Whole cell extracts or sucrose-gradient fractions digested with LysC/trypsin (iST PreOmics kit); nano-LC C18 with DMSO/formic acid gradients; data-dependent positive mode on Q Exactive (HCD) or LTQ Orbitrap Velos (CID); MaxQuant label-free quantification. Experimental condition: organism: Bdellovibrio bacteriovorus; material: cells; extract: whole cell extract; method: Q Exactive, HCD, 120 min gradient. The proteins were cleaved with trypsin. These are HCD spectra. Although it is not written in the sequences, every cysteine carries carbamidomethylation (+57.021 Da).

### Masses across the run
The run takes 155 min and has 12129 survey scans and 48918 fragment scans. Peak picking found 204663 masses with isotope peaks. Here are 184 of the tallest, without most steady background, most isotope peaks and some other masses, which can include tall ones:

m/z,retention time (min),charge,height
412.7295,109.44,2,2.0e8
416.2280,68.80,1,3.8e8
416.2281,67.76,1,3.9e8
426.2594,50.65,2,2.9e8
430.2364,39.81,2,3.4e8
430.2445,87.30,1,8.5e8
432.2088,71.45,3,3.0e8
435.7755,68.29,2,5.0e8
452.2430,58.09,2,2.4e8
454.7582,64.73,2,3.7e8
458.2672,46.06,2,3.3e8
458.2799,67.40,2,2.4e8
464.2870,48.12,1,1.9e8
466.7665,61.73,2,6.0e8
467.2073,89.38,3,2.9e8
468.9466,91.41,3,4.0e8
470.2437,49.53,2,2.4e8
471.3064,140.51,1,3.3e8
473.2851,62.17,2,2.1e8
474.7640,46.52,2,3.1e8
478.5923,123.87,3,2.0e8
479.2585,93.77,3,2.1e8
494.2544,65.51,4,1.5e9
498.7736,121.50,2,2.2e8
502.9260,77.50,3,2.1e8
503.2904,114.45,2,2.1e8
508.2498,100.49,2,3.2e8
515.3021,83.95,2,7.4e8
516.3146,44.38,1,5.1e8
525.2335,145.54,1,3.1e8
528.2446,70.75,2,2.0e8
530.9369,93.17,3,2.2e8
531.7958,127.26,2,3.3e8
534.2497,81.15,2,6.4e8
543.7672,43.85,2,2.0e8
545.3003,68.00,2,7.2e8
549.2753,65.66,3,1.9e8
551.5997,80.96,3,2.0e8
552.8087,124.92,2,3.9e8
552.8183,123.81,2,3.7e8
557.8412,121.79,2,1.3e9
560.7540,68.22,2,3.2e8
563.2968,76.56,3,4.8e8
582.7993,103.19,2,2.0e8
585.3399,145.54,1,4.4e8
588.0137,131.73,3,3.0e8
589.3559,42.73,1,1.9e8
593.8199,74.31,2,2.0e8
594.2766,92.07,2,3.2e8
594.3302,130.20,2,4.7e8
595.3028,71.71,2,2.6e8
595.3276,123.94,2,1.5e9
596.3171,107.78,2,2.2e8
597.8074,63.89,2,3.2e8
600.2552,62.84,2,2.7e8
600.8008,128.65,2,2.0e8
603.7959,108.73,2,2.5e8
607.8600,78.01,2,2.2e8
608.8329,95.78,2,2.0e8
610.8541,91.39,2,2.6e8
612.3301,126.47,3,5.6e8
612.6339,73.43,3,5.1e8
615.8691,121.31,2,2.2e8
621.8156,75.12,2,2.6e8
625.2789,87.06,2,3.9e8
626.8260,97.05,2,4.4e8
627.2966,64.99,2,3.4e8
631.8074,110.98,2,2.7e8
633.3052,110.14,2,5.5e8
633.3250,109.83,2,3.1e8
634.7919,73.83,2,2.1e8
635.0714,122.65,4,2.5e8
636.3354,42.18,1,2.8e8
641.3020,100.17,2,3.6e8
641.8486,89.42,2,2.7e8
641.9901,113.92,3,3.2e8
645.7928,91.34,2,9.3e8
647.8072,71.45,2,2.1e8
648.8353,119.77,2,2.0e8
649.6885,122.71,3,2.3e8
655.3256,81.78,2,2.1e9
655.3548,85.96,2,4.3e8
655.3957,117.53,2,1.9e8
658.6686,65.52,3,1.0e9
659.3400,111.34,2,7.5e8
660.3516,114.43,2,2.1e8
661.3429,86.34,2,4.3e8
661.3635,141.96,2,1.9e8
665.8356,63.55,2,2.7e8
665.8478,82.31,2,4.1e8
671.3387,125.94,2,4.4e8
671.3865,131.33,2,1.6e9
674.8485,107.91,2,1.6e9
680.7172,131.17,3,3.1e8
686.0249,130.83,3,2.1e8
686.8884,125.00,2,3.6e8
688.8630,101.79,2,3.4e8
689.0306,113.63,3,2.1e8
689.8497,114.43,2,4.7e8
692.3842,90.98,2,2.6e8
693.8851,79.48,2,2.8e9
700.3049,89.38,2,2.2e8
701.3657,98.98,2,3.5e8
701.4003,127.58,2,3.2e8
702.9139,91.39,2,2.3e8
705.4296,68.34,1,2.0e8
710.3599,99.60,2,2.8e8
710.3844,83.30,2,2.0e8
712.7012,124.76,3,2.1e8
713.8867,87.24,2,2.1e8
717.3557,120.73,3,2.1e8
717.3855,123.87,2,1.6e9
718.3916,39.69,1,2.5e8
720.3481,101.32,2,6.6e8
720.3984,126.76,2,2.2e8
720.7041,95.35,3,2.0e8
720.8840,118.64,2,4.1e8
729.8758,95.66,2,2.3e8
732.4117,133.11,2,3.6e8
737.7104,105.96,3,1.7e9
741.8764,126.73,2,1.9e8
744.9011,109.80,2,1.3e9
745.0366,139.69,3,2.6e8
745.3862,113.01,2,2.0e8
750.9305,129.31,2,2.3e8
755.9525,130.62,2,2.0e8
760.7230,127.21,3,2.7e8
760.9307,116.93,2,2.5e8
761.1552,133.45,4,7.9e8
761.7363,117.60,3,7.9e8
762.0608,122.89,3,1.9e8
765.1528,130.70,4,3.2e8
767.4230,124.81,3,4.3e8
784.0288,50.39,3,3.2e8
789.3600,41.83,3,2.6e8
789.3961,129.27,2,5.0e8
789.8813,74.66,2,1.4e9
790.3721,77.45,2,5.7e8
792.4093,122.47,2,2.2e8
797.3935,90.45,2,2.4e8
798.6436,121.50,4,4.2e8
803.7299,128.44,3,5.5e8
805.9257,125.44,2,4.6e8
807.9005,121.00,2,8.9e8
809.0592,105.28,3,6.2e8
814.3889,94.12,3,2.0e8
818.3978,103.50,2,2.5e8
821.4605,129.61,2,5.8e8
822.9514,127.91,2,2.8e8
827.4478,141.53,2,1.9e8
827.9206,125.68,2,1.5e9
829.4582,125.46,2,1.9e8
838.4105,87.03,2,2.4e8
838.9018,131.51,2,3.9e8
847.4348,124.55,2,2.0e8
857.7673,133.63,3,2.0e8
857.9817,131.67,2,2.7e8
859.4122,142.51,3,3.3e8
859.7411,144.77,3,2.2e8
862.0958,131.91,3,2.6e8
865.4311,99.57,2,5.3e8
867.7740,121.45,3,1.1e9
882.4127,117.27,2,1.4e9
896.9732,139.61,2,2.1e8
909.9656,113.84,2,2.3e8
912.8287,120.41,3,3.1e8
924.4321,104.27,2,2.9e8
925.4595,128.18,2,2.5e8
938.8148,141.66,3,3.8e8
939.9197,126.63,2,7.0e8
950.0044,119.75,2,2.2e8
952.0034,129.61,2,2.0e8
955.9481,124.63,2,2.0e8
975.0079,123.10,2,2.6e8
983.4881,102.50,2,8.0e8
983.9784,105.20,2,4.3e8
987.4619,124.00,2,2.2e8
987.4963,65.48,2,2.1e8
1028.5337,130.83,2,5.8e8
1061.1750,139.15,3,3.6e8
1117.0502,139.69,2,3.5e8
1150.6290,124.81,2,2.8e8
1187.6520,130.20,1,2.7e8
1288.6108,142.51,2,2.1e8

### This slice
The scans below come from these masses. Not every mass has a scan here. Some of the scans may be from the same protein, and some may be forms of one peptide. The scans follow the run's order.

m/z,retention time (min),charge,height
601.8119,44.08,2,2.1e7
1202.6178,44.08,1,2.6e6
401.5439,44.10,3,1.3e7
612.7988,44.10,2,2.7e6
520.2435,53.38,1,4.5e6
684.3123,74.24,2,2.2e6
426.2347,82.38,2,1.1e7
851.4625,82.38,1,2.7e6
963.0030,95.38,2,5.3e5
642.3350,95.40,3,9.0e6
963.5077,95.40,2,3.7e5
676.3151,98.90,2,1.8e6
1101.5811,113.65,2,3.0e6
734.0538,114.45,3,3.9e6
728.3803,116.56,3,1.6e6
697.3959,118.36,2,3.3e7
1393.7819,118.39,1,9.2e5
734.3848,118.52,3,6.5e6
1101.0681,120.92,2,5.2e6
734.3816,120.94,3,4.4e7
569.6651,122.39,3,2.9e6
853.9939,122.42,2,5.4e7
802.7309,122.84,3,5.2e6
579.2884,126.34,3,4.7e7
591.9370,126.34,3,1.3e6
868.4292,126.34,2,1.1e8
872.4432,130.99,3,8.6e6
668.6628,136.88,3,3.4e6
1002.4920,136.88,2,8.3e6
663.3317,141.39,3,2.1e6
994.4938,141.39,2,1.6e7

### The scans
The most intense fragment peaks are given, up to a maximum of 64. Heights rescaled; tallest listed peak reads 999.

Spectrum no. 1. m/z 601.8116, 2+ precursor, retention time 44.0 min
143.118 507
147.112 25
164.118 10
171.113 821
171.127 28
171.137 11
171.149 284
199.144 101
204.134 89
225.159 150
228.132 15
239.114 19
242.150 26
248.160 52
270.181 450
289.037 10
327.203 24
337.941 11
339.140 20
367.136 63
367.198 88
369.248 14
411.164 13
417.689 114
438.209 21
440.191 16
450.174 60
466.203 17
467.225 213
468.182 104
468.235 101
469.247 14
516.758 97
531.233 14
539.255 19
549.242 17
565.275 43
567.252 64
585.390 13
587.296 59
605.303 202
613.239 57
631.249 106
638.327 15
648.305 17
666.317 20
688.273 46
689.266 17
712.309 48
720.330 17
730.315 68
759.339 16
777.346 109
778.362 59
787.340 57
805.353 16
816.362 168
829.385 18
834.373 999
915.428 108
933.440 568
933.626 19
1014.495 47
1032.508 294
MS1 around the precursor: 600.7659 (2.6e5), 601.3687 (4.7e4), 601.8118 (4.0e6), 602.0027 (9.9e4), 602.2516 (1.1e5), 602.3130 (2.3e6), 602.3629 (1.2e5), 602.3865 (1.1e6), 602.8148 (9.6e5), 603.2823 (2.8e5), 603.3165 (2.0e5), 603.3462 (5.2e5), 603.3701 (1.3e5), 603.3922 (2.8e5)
Match: AVVVGGDHTYGK
Conf.: 0.99
Competing matches: n/a
Protein: Tail-specific protease (prc, Q6MP94)
Ions assigned:
y1	147.112
y2	204.134
y3	367.198
y5	605.303
y6	720.330
y7	777.346
y8	834.373
y8^2	417.689
y9	933.440
y9^2	467.225
y10	1032.508
y10^2	516.758
b2	171.113
b3	270.181
b4	369.248
y5-H2O	587.296
y7-H2O	759.339
y8-H2O	816.362
y9-H2O	915.428
y10-H2O	1014.495
a2	143.118
int. VV-CO	171.149
int. VV	199.144
int. HT	239.114
int. GGDH	367.136
int. GDHT	411.164

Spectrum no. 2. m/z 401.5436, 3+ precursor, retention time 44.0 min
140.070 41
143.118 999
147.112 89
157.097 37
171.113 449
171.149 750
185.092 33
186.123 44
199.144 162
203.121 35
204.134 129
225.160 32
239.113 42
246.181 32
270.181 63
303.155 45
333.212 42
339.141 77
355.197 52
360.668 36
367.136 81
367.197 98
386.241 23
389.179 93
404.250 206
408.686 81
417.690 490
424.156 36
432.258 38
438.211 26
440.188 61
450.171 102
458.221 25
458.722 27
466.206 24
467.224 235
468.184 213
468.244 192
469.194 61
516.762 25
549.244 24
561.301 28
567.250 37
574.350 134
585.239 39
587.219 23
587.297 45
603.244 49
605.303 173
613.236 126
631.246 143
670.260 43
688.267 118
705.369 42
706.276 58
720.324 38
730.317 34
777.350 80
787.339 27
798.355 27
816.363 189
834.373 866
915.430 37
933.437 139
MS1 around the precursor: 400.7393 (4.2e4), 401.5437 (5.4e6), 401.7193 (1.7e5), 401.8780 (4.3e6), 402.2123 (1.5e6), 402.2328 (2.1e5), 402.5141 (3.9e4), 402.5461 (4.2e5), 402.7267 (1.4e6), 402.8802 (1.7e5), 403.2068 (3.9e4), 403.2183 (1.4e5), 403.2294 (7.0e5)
Same neutral mass as scan 1, at another charge and at about the same time. Shared peaks include scan 1's y5, y6, y7, y8, y8^2, y9, y9^2 and y10^2.
Match: AVVVGGDHTYGK
Conf.: 0.99
Competing matches: n/a
Protein: Tail-specific protease (prc, Q6MP94)
Ions assigned:
y1	147.112
y2	204.134
y3	367.197
y4	468.244
y5	605.303
y5^2	303.155
y6	720.324
y6^2	360.668
y7	777.350
y7^2	389.179
y8	834.373
y8^2	417.690
y9	933.437
y9^2	467.224
y10^2	516.762
b2	171.113
b3	270.181
y2-H2O	186.123
y5-H2O	587.297
y8-H2O	816.363
y8-H2O^2	408.686
y9-H2O	915.430
y9-H2O^2	458.221
a2	143.118
int. VG	157.097
int. VV-CO	171.149
int. VV	199.144
int. HT	239.113
int. GGDH	367.136
y9-H2O^2 M+1	458.722

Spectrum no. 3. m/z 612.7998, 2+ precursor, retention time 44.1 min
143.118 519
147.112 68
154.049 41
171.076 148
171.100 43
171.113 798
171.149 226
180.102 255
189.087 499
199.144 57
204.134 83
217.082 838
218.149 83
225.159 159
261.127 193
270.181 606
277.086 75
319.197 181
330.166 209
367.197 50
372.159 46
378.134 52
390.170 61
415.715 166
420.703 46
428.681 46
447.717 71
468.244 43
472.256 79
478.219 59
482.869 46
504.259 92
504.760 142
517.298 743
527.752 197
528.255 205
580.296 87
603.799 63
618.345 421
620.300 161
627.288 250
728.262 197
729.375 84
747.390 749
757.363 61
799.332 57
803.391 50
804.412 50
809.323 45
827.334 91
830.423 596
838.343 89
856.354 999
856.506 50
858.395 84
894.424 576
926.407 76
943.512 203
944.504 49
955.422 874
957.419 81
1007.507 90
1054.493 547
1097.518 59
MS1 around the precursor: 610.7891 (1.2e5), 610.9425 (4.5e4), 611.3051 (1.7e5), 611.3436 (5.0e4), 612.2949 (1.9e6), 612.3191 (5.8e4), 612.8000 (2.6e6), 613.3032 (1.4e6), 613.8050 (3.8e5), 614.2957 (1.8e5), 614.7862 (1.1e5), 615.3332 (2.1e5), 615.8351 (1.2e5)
Relative to scan 2, the neutral mass is about 21.98 Da heavier. Shared peaks include scan 2's b2, b3, y1, y2, y3 and y4. Shifted by that mass, divided by the ion's charge: scan 2's y7 to 799.332, y8 to 856.354, y8^2 to 428.681, y9 to 955.422, y9^2 to 478.219.
Match: AVVVGGDHTYGK plus a sodium ion in place of a proton (+21.982 Da), site not determined
Conf.: 0.90
Competing matches: n/a
Protein: Tail-specific protease (prc, Q6MP94)
Ions assigned:
y1	147.112
y2	204.134
y3	367.197
y4	468.244
y7	799.332
y8	856.354
y8^2	428.681
y9	955.422
y9^2	478.219
y10	1054.493
y10^2	527.752
b2	171.113
b3	270.181
b7	620.300
b8	757.363
y8-H2O	838.343
b9-H2O^2	420.703
a2	143.118
prec-H2O^2	603.799
y10^2 M+1	528.255

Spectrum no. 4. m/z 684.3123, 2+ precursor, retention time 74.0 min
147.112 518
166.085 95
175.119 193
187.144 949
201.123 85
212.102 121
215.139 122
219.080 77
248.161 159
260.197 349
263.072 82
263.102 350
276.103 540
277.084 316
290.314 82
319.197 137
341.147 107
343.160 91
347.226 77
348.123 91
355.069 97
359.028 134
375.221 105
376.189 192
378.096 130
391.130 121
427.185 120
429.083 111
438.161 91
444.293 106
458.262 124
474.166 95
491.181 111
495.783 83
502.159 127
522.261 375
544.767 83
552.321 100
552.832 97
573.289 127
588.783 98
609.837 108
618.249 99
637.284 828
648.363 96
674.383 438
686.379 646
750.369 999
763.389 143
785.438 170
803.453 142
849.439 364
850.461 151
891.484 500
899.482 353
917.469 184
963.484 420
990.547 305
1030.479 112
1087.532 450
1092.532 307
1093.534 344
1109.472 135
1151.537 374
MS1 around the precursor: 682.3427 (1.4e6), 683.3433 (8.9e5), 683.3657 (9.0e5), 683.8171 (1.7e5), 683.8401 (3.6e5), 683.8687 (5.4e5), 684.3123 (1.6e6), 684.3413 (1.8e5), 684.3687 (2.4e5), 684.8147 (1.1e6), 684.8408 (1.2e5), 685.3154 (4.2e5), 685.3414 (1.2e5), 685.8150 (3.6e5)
Match: GAM(ox)ENVIDM(ox)DLK
Conf.: 0.99
Competing matches: n/a
Protein: Tail-specific protease (prc, Q6MP94)
Ions assigned:
y1	147.112
y2	260.197
y3	375.221
y4	522.261
y5	637.284
y6	750.369
y7	849.439
y8	963.484
y9	1092.532
b3	276.103
b6	618.249
y4-CH4SO	458.262
y5-CH4SO	573.289
y7-CH4SO	785.438
y8-CH4SO	899.482
b3-CH4SO	212.102
b4-CH4SO	341.147
b5-NH3	502.159
int. ENV	343.160
int. AM(ox)E	348.123
int. DM(ox)D	378.096
int. M(ox)EN	391.130
int. IDM(ox)D	491.181
y9 M+1	1093.534
Likely interfering peptide: FDIVKDEVTATK [z=2] - y2 248.161, b2 263.102, y3 319.197, b3 376.189, y8 891.484, y9 990.547

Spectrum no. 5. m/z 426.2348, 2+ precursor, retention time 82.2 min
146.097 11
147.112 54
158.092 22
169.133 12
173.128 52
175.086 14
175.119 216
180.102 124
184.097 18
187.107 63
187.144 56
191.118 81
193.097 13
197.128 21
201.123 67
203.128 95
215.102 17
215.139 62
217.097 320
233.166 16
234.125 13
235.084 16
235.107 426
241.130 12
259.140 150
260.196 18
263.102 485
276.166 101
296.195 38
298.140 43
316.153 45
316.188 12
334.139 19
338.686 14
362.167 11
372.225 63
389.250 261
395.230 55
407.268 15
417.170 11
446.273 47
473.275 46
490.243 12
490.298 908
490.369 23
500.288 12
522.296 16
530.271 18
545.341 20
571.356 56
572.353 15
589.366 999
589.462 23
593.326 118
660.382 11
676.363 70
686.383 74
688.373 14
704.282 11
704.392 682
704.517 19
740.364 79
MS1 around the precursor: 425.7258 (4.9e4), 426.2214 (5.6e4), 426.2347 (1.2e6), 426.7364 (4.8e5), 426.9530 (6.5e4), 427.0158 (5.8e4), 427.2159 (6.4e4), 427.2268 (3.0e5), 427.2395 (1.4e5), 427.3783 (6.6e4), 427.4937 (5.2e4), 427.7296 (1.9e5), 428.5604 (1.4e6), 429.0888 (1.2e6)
Match: FDVTLTR
Conf.: 0.99
Competing matches: n/a
Protein: Tail-specific protease (prc, Q6MP94)
Ions assigned:
y1	175.119
y2	276.166
y3	389.250
y4	490.298
y5	589.366
y6	704.392
b2	263.102
b3	362.167
y1-NH3	158.092
y2-NH3	259.140
y3-NH3	372.225
y4-NH3	473.275
y5-H2O	571.356
y6-H2O	686.383
a2	235.107
int. VT-CO	173.128
int. DV-CO	187.107
int. TL-CO	187.144
int. TL-H2O	197.128
int. VT	201.123
int. DV	215.102
int. TL	215.139
int. DVT-H2O	298.140
int. DVT	316.153
int. TLT	316.188

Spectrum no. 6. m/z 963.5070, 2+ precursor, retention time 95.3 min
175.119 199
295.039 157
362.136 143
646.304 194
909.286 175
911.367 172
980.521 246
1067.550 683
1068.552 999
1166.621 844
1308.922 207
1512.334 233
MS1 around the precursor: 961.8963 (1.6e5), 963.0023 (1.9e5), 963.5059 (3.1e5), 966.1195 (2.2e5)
Match: ISASASEIVSGTLQDYKR at M+1
Conf.: 0.90
Competing matches: n/a
Protein: Tail-specific protease (prc, Q6MP94)
Ions assigned:
y1	175.119
y8	980.521
y9	1067.550
y10	1166.621
b7	646.304
y9 M+1	1068.552

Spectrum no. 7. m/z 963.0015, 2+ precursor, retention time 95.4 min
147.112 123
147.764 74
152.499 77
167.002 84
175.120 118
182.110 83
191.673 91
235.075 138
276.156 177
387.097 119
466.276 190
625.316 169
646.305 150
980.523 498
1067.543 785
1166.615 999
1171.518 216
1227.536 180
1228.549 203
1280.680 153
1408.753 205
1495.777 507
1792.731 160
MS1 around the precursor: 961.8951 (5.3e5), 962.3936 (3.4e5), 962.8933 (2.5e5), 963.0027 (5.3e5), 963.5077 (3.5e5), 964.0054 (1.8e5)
Match: ISASASEIVSGTLQDYKR
Conf.: 0.90
Competing matches: n/a
Protein: Tail-specific protease (prc, Q6MP94)
Ions assigned:
y1	175.120
y3	466.276
y8	980.523
y9	1067.543
y10	1166.615
y12	1408.753
y13	1495.777
b7	646.305

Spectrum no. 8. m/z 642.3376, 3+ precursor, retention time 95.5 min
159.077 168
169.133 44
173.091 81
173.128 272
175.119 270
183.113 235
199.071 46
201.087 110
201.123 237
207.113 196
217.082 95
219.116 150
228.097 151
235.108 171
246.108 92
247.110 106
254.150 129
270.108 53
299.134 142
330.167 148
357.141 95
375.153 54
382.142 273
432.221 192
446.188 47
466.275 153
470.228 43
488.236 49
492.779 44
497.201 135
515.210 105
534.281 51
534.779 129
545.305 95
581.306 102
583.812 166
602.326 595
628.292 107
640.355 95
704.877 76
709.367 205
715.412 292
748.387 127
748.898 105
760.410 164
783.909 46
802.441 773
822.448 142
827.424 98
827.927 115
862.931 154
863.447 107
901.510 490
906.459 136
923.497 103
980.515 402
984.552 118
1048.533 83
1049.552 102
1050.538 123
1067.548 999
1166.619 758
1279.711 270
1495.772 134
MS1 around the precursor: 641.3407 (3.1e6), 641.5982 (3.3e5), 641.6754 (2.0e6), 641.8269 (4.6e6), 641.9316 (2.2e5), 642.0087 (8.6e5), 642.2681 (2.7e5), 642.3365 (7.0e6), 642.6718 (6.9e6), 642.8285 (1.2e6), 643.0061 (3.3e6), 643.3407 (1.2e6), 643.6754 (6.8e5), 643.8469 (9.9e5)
The same neutral mass as scan 7, at another charge and at about the same time. Recurring here: scan 7's y1, y3, y8, y9, y10 and y13.
Match: ISASASEIVSGTLQDYKR
Conf.: 0.99
Competing matches: n/a
Protein: Tail-specific protease (prc, Q6MP94)
Ions assigned:
y1	175.119
y3	466.275
y4	581.306
y5	709.367
y6	822.448
y7	923.497
y8	980.515
y9	1067.548
y9^2	534.281
y10	1166.619
y10^2	583.812
y11	1279.711
y11^2	640.355
y12^2	704.877
y13	1495.772
y13^2	748.387
y14^2	783.909
y15^2	827.424
y17^2	906.459
b2	201.123
b2-H2O	183.113
b3-H2O	254.150
b7-H2O	628.292
a2	173.128
int. SA	159.077
int. SE-H2O	199.071
int. SE	217.082
int. SAS-H2O	228.097
int. SAS	246.108
int. SEI	330.167
int. SASE	375.153
y15^2 M+1	827.927
Likely interfering peptide: AYM(ox)VSLGIAADR [z=2] - b2 235.108, b3 382.142, y4 432.221, y5 545.305, y6 602.326, y7 715.412, y8 802.441, y9 901.510

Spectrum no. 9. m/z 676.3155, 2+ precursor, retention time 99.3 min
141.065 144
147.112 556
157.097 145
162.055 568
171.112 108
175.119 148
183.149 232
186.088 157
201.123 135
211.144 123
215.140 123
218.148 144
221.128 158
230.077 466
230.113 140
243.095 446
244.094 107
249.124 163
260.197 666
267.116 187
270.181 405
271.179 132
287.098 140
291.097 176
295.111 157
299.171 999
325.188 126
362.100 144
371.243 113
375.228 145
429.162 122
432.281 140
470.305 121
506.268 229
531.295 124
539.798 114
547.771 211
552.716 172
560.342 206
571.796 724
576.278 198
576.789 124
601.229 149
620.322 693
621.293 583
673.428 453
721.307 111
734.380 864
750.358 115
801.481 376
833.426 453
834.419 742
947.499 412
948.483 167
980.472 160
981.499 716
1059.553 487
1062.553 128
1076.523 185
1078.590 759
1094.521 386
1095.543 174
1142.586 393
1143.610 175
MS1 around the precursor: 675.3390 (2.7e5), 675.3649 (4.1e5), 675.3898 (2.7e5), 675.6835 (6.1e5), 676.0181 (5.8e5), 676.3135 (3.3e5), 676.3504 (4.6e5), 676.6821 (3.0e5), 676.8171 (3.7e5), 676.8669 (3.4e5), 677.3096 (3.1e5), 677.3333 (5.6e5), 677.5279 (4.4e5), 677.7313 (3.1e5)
Against scan 4, the neutral mass is about 15.99 Da lighter. Shared peaks include that scan's y1, y2 and y3. Moved by the same mass: scan 4's y4 to 506.268, y5 to 621.293, y6 to 734.380, y8 to 947.499, y9 to 1076.523.
Match: GAM(ox)ENVIDMDLK
Conf.: 0.99
Competing matches: n/a
Protein: Tail-specific protease (prc, Q6MP94)
Ions assigned:
y1	147.112
y2	260.197
y3	375.228
y4	506.268
y5	621.293
y6	734.380
y8	947.499
y9	1076.523
b6-NH3	601.229
int. DMD	362.100

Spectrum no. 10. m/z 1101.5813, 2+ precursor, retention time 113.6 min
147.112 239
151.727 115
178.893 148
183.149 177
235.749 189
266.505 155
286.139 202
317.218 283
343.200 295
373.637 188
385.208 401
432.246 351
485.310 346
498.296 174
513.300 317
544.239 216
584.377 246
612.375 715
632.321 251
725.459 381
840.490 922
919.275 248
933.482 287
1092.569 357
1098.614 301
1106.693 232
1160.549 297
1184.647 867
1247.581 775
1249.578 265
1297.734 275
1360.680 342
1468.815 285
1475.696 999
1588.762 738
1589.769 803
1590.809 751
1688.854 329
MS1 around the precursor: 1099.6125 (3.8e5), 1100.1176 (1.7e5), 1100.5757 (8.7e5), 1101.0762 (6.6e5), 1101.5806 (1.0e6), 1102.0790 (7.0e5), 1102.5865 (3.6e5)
Match: KVDGLVLDLSNNGGGSLEDAVK at M+2
Conf.: 0.90
Competing matches: n/a
Protein: Tail-specific protease (prc, Q6MP94)
Ions assigned:
y1	147.112
y3	317.218
y4	432.246
y12	1160.549
y13	1247.581
y14	1360.680
y15	1475.696
y16	1588.762
b3	343.200
b5	513.300
b6	612.375
b7	725.459
b8	840.490
b19-H2O^2	933.482
a5	485.310
a6	584.377
int. DGL	286.139
int. VDGL	385.208
y16 M+1	1589.769

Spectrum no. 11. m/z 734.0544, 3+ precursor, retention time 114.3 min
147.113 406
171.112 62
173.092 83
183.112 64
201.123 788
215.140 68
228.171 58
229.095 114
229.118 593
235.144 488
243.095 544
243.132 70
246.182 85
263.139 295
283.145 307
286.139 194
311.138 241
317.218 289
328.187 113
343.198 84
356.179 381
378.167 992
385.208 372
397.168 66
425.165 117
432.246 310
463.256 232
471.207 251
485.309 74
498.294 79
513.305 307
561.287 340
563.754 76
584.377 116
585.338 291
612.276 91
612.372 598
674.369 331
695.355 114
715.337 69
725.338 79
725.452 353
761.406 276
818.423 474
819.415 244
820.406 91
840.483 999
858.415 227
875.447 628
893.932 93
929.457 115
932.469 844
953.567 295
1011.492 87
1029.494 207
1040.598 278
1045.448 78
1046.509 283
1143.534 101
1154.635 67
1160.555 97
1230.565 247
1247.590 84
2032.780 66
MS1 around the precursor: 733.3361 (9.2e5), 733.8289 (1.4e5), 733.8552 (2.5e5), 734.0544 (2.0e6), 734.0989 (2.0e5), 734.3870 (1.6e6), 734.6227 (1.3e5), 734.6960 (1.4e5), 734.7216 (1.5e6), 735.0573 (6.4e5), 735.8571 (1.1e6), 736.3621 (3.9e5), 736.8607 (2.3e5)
Match: KVDGLVLDLSNNGGGSLEDAVK
Conf.: 0.99
Competing matches: n/a
Protein: Tail-specific protease (prc, Q6MP94)
Ions assigned:
y1	147.113
y2	246.182
y3	317.218
y4	432.246
y5	561.287
y6	674.369
y7	761.406
y8	818.423
y9	875.447
y10	932.469
y11	1046.509
y12	1160.555
y13	1247.590
b2	228.171
b3	343.198
b5	513.305
b6	612.372
b7	725.452
b8	840.483
b9	953.567
b10	1040.598
b11	1154.635
y9-NH3	858.415
y11-NH3	1029.494
y12-NH3	1143.534
y13-NH3	1230.565
a5	485.309
a6	584.377
int. GL	171.112
int. LS-H2O	183.112
int. LS	201.123
int. LE-CO	215.140
int. NN	229.095
int. LD	229.118
int. LE	243.132
int. DGL	286.139
int. VLD	328.187
int. VDGL	385.208

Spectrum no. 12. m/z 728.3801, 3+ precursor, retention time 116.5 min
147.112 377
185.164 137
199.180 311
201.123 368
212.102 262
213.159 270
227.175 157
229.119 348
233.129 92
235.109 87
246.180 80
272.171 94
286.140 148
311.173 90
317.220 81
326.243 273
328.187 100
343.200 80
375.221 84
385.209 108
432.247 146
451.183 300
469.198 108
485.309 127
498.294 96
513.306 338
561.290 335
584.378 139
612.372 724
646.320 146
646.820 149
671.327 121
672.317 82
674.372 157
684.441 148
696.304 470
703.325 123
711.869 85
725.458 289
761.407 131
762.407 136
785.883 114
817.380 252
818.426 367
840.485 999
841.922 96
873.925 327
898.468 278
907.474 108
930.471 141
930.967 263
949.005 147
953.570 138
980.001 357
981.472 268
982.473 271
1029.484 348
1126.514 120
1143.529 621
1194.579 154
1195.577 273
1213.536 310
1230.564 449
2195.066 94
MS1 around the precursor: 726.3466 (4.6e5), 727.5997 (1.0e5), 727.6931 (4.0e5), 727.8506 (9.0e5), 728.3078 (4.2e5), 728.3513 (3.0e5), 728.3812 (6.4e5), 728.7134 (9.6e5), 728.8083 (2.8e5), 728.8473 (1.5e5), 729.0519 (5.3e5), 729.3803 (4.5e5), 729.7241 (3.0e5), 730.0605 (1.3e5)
Against scan 11, this peptide measures about 17.02 Da lighter. Shared peaks include scan 11's y1, y2, y3, y4, y5, y6, y7 and y8. Shifted by that mass: that scan's y11 to 1029.484, y12 to 1143.529, y13 to 1230.564.
Match: KVDGLVLDLSNN(-nh3)GGGSLEDAVK
Conf.: 0.50
Competing matches: KVDGLVLDLSN(-nh3)NGGGSLEDAVK 0.20; something unlisted 0.30
Protein: Tail-specific protease (prc, Q6MP94), if the peptide is right
Ions assigned (first sequence):
y1	147.112
y2	246.180
y3	317.220
y4	432.247
y5	561.290
y6	674.372
y7	761.407
y8	818.426
y11	1029.484
y12	1143.529
y13	1230.564
b3	343.200
b5	513.306
b6	612.372
b7	725.458
b8	840.485
b9	953.570
b15^2	711.869
y12-NH3	1126.514
y13-NH3	1213.536
a5	485.309
a6	584.378
int. LV-CO	185.164
int. LS	201.123
int. LV	213.159
int. LD	229.119
int. DGL	286.140
int. LVL	326.243
int. VLD	328.187
int. VDGL	385.209

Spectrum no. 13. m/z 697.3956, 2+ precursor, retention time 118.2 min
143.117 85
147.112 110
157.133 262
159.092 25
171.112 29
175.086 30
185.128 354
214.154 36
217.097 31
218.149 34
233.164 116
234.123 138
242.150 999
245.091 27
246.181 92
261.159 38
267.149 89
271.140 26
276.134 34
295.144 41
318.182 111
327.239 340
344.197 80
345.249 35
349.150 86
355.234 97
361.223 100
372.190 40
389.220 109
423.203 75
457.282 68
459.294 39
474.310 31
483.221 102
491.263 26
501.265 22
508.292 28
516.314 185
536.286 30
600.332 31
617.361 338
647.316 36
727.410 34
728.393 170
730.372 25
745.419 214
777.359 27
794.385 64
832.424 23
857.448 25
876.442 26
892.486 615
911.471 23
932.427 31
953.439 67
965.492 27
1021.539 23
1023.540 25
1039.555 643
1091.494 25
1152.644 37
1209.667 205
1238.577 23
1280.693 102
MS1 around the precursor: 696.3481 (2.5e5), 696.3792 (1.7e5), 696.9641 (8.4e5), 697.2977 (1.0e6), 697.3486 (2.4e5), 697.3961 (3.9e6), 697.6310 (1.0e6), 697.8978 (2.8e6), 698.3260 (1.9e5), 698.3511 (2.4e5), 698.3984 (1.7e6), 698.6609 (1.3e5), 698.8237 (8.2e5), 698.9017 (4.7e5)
Match: IAGLFFQTGNVVK
Conf.: 0.99
Competing matches: n/a
Protein: Tail-specific protease (prc, Q6MP94)
Ions assigned:
y1	147.112
y2	246.181
y3	345.249
y4	459.294
y5	516.314
y6	617.361
y7	745.419
y8	892.486
y9	1039.555
y10	1152.644
y11	1209.667
y12	1280.693
b2	185.128
b3	242.150
b4	355.234
y3-H2O	327.239
y6-NH3	600.332
y7-H2O	727.410
y7-NH3	728.393
y9-H2O	1021.539
a2	157.133
a3	214.154
int. GL-CO	143.117
int. GL	171.112
int. LF-CO	233.164
int. LF	261.159
int. FF-CO	267.149
int. GNV	271.140
int. FQ	276.134
int. FF	295.144
int. GLF	318.182
int. TGNV	372.190
int. AGLF	389.220
int. FFQ	423.203
int. LFFQ	536.286

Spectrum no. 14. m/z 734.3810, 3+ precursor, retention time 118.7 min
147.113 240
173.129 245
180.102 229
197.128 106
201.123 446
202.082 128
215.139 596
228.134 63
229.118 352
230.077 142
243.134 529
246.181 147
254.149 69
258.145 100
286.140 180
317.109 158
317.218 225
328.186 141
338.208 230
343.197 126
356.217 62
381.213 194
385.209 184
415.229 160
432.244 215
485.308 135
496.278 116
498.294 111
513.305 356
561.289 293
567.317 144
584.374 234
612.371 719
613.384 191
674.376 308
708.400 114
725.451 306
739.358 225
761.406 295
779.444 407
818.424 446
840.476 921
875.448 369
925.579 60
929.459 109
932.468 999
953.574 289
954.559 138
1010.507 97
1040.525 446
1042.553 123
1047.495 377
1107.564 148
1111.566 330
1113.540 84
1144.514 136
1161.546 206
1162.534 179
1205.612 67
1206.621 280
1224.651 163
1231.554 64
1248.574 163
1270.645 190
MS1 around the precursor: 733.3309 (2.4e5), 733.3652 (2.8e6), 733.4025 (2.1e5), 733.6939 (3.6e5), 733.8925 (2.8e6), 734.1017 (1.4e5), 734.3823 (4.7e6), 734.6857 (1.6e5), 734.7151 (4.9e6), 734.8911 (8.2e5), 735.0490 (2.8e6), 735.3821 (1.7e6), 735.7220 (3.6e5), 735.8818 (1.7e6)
Relative to scan 11, this peptide measures about 0.98 Da heavier. Shared peaks include scan 11's y3, y4, y5, y6, y7, y8, y9 and y10. Shifted by that mass: that scan's y11 to 1047.495, y12 to 1161.546, y13 to 1248.574.
Match: KVDGLVLDLSNN(deam)GGGSLEDAVK
Conf.: 0.98
Competing matches: n/a
Protein: Tail-specific protease (prc, Q6MP94)
Ions assigned:
y1	147.113
y2	246.181
y3	317.218
y4	432.244
y5	561.289
y6	674.376
y7	761.406
y7^2	381.213
y8	818.424
y9	875.448
y10	932.468
y11	1047.495
y12	1161.546
y13	1248.574
b3	343.197
b5	513.305
b6	612.371
b7	725.451
b8	840.476
b9	953.574
y12-NH3	1144.514
y13-NH3	1231.554
b5-NH3	496.278
a5	485.308
a6	584.374
int. LS-CO	173.129
int. LS	201.123
int. SN	202.082
int. LE-CO	215.139
int. LD	229.118
int. NN(deam)	230.077
int. LE	243.134
int. GSL	258.145
int. DGL	286.140
int. SNN(deam)	317.109
int. VLD	328.186
int. VDGL	385.209

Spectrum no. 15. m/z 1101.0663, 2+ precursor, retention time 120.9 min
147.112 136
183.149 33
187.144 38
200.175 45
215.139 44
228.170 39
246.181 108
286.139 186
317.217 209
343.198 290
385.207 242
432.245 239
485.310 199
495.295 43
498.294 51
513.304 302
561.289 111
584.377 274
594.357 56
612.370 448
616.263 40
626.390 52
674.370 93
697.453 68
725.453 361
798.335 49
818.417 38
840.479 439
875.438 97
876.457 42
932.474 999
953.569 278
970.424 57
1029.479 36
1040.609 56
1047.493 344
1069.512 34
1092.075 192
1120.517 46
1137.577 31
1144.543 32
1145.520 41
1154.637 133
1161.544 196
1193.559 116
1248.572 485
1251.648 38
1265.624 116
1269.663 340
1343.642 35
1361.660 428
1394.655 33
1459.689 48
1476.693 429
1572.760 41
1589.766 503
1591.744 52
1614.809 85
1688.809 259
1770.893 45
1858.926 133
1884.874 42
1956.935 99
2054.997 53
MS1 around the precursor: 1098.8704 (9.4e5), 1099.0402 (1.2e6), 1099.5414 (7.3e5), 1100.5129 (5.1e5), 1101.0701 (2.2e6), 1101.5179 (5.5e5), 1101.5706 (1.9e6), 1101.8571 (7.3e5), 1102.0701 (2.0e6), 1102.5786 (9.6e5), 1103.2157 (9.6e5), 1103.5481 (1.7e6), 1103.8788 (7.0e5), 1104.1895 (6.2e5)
The same neutral mass as scan 14, at another charge, but 2 min later. Shared peaks include that scan's y5, y6, y8, y9, y10, y11, y12 and y13.
Match: KVDGLVLDLSNN(deam)GGGSLEDAVK
Conf.: 0.99
Competing matches: n/a
Protein: Tail-specific protease (prc, Q6MP94)
Ions assigned:
y1	147.112
y2	246.181
y3	317.217
y4	432.245
y5	561.289
y6	674.370
y8	818.417
y9	875.438
y10	932.474
y11	1047.493
y12	1161.544
y13	1248.572
y14	1361.660
y15	1476.693
y16	1589.766
y17	1688.809
y19	1858.926
b2	228.170
b3	343.198
b5	513.304
b6	612.370
b7	725.453
b8	840.479
b9	953.569
b10	1040.609
b11	1154.637
b12	1269.663
b21	2054.997
y11-H2O	1029.479
y14-H2O	1343.642
y16-NH3	1572.760
y20-NH3	1956.935
b5-H2O	495.295
b6-H2O	594.357
b12-H2O	1251.648
b18-H2O^2	876.457
a2	200.175
a5	485.310
a6	584.377
prec-H2O^2	1092.075
int. DGL	286.139
int. VDGL	385.207

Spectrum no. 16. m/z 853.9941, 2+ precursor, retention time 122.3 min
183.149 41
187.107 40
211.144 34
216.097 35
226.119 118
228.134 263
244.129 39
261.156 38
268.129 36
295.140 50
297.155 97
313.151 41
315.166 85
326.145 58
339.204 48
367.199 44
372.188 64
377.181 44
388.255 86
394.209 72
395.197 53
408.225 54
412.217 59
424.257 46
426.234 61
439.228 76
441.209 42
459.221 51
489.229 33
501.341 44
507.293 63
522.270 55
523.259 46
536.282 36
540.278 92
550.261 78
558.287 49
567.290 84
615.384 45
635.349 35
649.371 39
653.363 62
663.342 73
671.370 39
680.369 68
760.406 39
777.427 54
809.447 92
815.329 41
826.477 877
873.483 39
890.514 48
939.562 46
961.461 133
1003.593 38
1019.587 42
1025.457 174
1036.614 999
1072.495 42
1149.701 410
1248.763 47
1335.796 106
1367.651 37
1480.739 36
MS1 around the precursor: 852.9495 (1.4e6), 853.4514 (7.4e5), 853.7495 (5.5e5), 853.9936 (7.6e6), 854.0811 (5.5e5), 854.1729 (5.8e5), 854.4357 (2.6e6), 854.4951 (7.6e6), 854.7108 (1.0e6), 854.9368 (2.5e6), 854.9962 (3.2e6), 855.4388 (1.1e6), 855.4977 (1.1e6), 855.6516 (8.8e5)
Match: GSVQSVLPIPNNLGAIK
Conf.: 0.99
Competing matches: n/a
Protein: Tail-specific protease (prc, Q6MP94)
Ions assigned:
y4	388.255
y5	501.341
y6	615.384
y8	826.477
y9	939.562
y10	1036.614
y11	1149.701
y12	1248.763
y13	1335.796
b3	244.129
b4	372.188
b5	459.221
b6	558.287
b7	671.370
y8-NH3	809.447
y10-NH3	1019.587
b3-H2O	226.119
b5-H2O	441.209
b6-H2O	540.278
b7-H2O	653.363
int. LP-CO	183.149
int. SV	187.107
int. LP	211.144
int. QS	216.097
int. VQ	228.134
int. SVQ-H2O	297.155
int. SVQ	315.166
int. PNN	326.145
int. IPNN	439.228
int. PIPNN	536.282
int. PNNLGA	567.290

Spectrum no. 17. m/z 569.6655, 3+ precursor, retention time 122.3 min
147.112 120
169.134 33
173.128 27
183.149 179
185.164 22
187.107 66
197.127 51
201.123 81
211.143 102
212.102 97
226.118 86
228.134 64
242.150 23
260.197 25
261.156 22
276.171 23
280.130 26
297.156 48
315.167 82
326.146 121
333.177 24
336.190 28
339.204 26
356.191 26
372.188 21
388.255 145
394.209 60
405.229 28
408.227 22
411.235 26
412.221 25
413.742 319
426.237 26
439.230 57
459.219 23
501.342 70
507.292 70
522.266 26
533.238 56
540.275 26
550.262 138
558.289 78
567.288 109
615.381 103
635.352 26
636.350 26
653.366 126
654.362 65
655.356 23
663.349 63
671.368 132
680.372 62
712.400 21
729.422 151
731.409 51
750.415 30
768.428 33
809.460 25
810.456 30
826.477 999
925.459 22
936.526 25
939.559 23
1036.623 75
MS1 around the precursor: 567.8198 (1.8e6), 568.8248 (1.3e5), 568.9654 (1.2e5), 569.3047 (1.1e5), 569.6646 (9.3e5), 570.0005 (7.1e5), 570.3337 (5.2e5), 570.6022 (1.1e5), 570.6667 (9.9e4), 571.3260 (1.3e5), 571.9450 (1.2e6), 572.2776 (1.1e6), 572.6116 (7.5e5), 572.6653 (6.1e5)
The same neutral mass as scan 16, in a different charge state and at about the same time. Recurring here: scan 16's b6, b7, y4, y5, y6, y8, y9 and y10.
Match: GSVQSVLPIPNNLGAIK
Conf.: 0.99
Competing matches: n/a
Protein: Tail-specific protease (prc, Q6MP94)
Ions assigned:
y1	147.112
y2	260.197
y4	388.255
y5	501.342
y6	615.381
y7	729.422
y8	826.477
y8^2	413.742
y9	939.559
y10	1036.623
b4	372.188
b5	459.219
b6	558.289
b7	671.368
b8	768.428
y7-NH3	712.400
y8-NH3	809.460
y8-NH3^2	405.229
b3-H2O	226.118
b6-H2O	540.275
b7-H2O	653.366
b8-H2O	750.415
int. LP-CO	183.149
int. SV	187.107
int. LP	211.143
int. PN	212.102
int. VQ	228.134
int. LGA	242.150
int. SVQ-H2O	297.156
int. SVQ	315.167
int. PNN	326.146
int. NLGA	356.191
int. IPNN	439.230
int. PNNLGA	567.288

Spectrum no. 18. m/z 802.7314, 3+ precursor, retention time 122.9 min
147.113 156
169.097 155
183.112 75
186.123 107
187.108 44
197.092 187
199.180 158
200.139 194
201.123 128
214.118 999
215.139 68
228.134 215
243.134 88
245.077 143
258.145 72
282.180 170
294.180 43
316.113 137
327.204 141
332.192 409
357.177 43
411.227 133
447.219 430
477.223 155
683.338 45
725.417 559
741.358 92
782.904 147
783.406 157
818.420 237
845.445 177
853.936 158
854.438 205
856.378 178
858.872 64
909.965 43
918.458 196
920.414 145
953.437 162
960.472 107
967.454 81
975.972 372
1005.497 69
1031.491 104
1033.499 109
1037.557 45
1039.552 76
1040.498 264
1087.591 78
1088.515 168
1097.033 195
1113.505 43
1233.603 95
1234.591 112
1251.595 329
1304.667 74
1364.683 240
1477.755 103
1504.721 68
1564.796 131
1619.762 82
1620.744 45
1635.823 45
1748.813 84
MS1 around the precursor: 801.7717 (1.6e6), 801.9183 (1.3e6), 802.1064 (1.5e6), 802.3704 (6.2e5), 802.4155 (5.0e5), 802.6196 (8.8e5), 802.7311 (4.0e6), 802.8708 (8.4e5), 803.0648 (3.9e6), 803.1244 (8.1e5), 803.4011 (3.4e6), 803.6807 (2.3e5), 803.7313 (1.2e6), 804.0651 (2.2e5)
Match: VNLEDEAASIIYQDREIN(deam)GQK
Conf.: 0.99
Competing matches: n/a
Protein: Tail-specific protease (prc, Q6MP94)
Ions assigned:
y1	147.113
y3	332.192
y4	447.219
y7	845.445
y8	960.472
y10	1251.595
y11	1364.683
y12	1477.755
y13	1564.796
y13^2	782.904
y14	1635.823
y14^2	818.420
y15^2	853.936
y16^2	918.458
y17^2	975.972
y18^2	1040.498
y19^2	1097.033
b2	214.118
b3	327.204
y2-NH3	258.145
y17-NH3^2	967.454
y18-H2O^2	1031.491
b2-NH3	197.092
a2	186.123
int. SI-H2O	183.112
int. NL-CO	200.139
int. SI	201.123
int. LE-CO	215.139
int. NL	228.134
int. LE	243.134
int. ED	245.077
int. DEA	316.113
int. NLE	357.177
y13^2 M+1	783.406
y15^2 M+1	854.438

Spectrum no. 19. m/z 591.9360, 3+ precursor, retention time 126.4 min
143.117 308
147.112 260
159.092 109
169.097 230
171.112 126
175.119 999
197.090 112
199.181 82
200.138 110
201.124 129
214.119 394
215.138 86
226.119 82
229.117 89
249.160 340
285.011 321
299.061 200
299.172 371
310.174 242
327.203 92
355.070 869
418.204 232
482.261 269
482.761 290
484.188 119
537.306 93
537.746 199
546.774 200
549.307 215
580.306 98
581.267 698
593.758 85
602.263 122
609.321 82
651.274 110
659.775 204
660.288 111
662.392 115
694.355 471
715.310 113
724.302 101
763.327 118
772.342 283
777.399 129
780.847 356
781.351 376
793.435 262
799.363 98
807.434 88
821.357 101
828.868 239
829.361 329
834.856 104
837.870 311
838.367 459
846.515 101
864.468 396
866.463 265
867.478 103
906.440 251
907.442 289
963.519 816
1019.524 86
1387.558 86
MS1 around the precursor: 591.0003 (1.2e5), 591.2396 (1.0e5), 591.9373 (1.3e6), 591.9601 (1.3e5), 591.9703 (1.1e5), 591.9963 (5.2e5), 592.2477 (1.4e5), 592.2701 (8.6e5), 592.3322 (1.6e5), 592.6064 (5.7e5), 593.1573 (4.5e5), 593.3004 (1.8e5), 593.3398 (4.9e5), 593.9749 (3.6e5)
Relative to scan 18, this peptide measures about 632.39 Da lighter. Recurring here: that scan's b2 and b3. Shifted by that mass, divided by the ion's charge: scan 18's y16^2 to 602.263 (y10^2 here), y17^2 to 659.775 (y11^2 here), y18^2 to 724.302 (y12^2 here), y19^2 to 780.847 (y13^2 here).
Match: VNLEDEAASIIYQDR, carrying a calcium ion in place of two protons (+37.947 Da) at an undetermined site
Conf.: 0.90
Competing matches: n/a
Protein: Tail-specific protease (prc, Q6MP94)
Ions assigned:
y1	175.119
y3	418.204
y4	581.267
y5	694.355
y6	807.434
y10^2	602.263
y11^2	659.775
y12^2	724.302
y13^2	780.847
y14^2	837.870
b2	214.119
b3	327.203
y9-NH3	1019.524
y10-NH3^2	593.758
y11-NH3^2	651.274
y12-H2O^2	715.310
y13-NH3^2	772.342
y14-H2O^2	828.868
y14-NH3^2	829.361
b2-NH3	197.090
b3-NH3	310.174
y13^2 M+1	781.351
y14^2 M+1	838.367

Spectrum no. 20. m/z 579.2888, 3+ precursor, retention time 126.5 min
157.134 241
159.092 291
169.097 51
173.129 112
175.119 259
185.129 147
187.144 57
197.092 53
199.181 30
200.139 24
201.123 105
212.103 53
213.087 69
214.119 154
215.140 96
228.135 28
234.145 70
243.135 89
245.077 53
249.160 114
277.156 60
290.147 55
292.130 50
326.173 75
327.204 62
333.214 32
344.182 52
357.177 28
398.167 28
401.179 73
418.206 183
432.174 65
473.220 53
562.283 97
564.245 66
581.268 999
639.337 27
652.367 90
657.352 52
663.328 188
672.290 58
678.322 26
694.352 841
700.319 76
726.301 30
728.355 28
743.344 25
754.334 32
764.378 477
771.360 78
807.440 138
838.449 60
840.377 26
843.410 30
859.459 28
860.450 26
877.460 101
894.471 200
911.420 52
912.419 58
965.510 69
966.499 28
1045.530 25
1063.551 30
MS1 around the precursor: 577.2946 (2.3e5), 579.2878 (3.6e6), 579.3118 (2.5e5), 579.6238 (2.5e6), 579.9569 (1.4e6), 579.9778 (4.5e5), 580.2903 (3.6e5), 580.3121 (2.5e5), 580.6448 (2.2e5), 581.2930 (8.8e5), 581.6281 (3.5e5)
Compared with scan 19, the neutral mass is about 37.94 Da lighter. Recurring here: scan 19's b2, b3, y1, y3, y4, y5 and y6.
Match: VNLEDEAASIIYQDR
Conf.: 0.99
Competing matches: n/a
Protein: Tail-specific protease (prc, Q6MP94)
Ions assigned:
y1	175.119
y2	290.147
y3	418.206
y4	581.268
y5	694.352
y6	807.440
y7	894.471
y8	965.510
b2	214.119
b3	327.204
b6	700.319
b7	771.360
y3-NH3	401.179
y4-NH3	564.245
b2-NH3	197.092
b7-NH3	754.334
b9-H2O	911.420
int. SI-CO	173.129
int. NL-CO	200.139
int. SI	201.123
int. LE-CO	215.140
int. NL	228.135
int. LE	243.135
int. ED	245.077
int. IY-CO	249.160
int. IY	277.156
int. YQ	292.130
int. NLE	357.177
b9-H2O M+1	912.419

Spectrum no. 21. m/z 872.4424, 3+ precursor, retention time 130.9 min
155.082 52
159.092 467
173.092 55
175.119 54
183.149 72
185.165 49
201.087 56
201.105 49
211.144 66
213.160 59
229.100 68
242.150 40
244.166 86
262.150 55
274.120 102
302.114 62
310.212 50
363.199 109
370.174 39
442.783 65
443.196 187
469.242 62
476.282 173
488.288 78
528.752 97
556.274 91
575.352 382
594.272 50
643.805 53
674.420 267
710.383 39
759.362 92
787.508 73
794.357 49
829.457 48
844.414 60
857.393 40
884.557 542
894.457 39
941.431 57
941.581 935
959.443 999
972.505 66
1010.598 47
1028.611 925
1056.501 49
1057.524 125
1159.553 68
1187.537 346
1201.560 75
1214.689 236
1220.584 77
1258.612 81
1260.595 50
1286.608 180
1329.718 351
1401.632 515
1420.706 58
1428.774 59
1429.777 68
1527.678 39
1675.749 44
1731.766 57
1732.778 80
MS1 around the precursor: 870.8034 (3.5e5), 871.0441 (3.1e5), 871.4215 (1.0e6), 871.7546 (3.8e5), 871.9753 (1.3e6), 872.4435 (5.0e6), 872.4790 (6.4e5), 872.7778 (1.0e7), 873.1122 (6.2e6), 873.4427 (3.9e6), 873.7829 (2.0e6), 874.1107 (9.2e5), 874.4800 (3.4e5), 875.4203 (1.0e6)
Match: AESALRDTDPMVDWSGPLVVLTSR
Conf.: 0.99
Competing matches: n/a
Protein: Tail-specific protease (prc, Q6MP94)
Ions assigned:
y1	175.119
y2	262.150
y3	363.199
y4	476.282
y5	575.352
y6	674.420
y7	787.508
y8	884.557
y8^2	442.783
y9	941.581
y10	1028.611
y11	1214.689
y12	1329.718
y13	1428.774
b2	201.087
b8	844.414
b9	959.443
b10	1056.501
b10^2	528.752
b11	1187.537
b11^2	594.272
b12	1286.608
b12^2	643.805
b13	1401.632
b14^2	794.357
b16	1731.766
y10-H2O	1010.598
b9-H2O	941.431
a2	173.092
a12	1258.612
int. GP	155.082
int. PL-CO	183.149
int. LV-CO	185.165
int. PM-CO	201.105
int. PL	211.144
int. LV	213.160
int. PM	229.100
int. WS	274.120
int. DW	302.114
int. PLV	310.212
int. DPMV	443.196
imm. W	159.092
y13 M+1	1429.777
b16 M+1	1732.778

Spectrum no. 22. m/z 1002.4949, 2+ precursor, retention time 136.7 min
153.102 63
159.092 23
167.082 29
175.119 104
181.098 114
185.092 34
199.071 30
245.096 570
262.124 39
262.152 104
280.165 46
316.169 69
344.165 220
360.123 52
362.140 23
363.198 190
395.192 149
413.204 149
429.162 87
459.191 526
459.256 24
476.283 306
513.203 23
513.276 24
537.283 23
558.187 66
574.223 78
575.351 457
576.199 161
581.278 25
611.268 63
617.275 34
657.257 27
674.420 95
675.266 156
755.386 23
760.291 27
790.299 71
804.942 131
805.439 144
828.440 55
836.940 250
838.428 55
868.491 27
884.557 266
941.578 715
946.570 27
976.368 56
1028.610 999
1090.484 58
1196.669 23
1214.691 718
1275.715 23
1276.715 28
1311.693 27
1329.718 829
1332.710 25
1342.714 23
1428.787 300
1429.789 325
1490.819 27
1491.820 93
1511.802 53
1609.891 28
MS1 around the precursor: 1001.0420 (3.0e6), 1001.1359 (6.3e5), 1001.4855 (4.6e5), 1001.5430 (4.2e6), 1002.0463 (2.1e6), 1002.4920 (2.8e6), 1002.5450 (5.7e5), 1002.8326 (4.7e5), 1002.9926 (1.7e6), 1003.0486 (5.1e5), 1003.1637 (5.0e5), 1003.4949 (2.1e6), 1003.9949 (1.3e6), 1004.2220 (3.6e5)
Against scan 21, the neutral mass is about 611.33 Da lighter. Recurring here: scan 21's y5, y6, y8, y9, y10, y11, y12 and y13. Moved by the same mass: that scan's b11 to 576.199 (b5 here), b12 to 675.266 (b6 here), b13 to 790.299 (b7 here).
Match: DTDPM(ox)VDWSGPLVVLTSR
Conf.: 0.99
Competing matches: n/a
Protein: Tail-specific protease (prc, Q6MP94)
Ions assigned:
y1	175.119
y2	262.152
y3	363.198
y4	476.283
y5	575.351
y6	674.420
y8	884.557
y9	941.578
y10	1028.610
y11	1214.691
y12	1329.718
y13	1428.787
y15^2	836.940
b4	429.162
b5	576.199
b6	675.266
b7	790.299
b8	976.368
y4-NH3	459.256
y11-H2O	1196.669
y15-CH4SO^2	804.942
b2-H2O	199.071
b5-H2O	558.187
b6-CH4SO	611.268
b6-H2O	657.257
int. PM(ox)	245.096
int. PM(ox)V	344.165
int. DPM(ox)	360.123
int. M(ox)VD	362.140
int. DPM(ox)V	459.191
imm. W	159.092
y15-CH4SO^2 M+1	805.439
y13 M+1	1429.789

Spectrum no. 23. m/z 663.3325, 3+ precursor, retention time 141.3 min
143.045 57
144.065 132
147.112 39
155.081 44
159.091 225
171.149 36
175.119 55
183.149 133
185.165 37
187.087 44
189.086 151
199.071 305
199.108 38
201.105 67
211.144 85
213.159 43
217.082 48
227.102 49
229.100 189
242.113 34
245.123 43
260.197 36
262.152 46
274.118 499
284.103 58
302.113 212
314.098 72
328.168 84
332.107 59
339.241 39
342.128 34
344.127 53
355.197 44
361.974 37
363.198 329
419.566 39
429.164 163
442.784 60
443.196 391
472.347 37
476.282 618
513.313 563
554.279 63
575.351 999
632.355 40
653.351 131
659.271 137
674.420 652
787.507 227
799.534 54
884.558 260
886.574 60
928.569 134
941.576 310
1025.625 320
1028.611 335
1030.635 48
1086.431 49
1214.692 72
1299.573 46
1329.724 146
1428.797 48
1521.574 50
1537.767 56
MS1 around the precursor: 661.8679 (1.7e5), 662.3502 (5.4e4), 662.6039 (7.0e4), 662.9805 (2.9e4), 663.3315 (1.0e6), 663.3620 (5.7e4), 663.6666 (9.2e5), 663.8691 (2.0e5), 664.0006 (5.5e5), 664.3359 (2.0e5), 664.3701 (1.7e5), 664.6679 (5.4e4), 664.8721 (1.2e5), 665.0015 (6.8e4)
Against scan 22, the neutral mass is about 16.00 Da lighter. Recurring here: scan 22's y5, y6, y8, y9, y10, y11, y12 and y13. Moved by the same mass: that scan's b6 to 659.271.
Match: DTDPMVDWSGPLVVLTSR
Conf.: 0.99
Competing matches: n/a
Protein: Tail-specific protease (prc, Q6MP94)
Ions assigned:
y1	175.119
y2	262.152
y3	363.198
y4	476.282
y5	575.351
y6	674.420
y7	787.507
y8	884.558
y8^2	442.784
y9	941.576
y10	1028.611
y11	1214.692
y12	1329.724
y13	1428.797
b2	217.082
b3	332.107
b4	429.164
b6	659.271
y2-NH3	245.123
b2-H2O	199.071
b3-H2O	314.098
b10-H2O	1086.431
a2	189.086
int. GP	155.081
int. PL-CO	183.149
int. LV-CO	185.165
int. PM-CO	201.105
int. PL	211.144
int. LV	213.159
int. PM	229.100
int. SGP	242.113
int. WS	274.118
int. DW	302.113
int. PMV	328.168
int. DPM	344.127
int. SGPL	355.197
int. DPMV	443.196
imm. W	159.091

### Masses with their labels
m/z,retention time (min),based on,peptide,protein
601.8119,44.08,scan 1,AVVVGGDHTYGK,prc
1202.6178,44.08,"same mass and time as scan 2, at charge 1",AVVVGGDHTYGK,prc
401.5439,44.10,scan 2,AVVVGGDHTYGK,prc
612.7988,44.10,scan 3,"AVVVGGDHTYGK, carrying a sodium ion in place of a proton (+21.982 Da) at an undetermined site",prc
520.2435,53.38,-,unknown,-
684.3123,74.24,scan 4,GAM(ox)ENVIDM(ox)DLK,prc
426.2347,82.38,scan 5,FDVTLTR,prc
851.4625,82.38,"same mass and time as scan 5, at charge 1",FDVTLTR,prc
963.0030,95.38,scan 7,ISASASEIVSGTLQDYKR,prc
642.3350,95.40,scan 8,ISASASEIVSGTLQDYKR,prc
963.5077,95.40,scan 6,ISASASEIVSGTLQDYKR at M+1,prc
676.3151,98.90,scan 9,GAM(ox)ENVIDMDLK,prc
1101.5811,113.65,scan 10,KVDGLVLDLSNNGGGSLEDAVK at M+2,prc
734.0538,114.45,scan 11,KVDGLVLDLSNNGGGSLEDAVK,prc
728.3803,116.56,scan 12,KVDGLVLDLSNN(-nh3)GGGSLEDAVK (uncertain),"prc, if the peptide is right"
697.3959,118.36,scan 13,IAGLFFQTGNVVK,prc
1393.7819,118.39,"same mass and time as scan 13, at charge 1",IAGLFFQTGNVVK,prc
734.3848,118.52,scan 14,KVDGLVLDLSNN(deam)GGGSLEDAVK,prc
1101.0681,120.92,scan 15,KVDGLVLDLSNN(deam)GGGSLEDAVK,prc
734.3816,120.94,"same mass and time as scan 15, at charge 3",KVDGLVLDLSNN(deam)GGGSLEDAVK,prc
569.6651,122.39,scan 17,GSVQSVLPIPNNLGAIK,prc
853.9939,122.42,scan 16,GSVQSVLPIPNNLGAIK,prc
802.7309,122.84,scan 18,VNLEDEAASIIYQDREIN(deam)GQK,prc
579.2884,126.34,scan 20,VNLEDEAASIIYQDR,prc
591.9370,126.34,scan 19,"VNLEDEAASIIYQDR plus a calcium ion in place of two protons (+37.947 Da), site not determined",prc
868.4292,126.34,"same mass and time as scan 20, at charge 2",VNLEDEAASIIYQDR,prc
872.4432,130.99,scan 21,AESALRDTDPMVDWSGPLVVLTSR,prc
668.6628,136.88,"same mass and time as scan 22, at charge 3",DTDPM(ox)VDWSGPLVVLTSR,prc
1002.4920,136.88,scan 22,DTDPM(ox)VDWSGPLVVLTSR,prc
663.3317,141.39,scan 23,DTDPMVDWSGPLVVLTSR,prc
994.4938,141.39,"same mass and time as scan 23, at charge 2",DTDPMVDWSGPLVVLTSR,prc

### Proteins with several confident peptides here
- Scans 1, 2, 3, 4, 5, 6, 7, 8, 9, 10, 11, 13, 14, 15, 16, 17, 18, 19, 20, 21, 22 and 23: 11 peptides of Tail-specific protease (prc, Q6MP94). These scans cover residues 281-292, 321-327, 330-350, 387-421 and 430-500 of its 673 residues. Scan 12 may belong here too.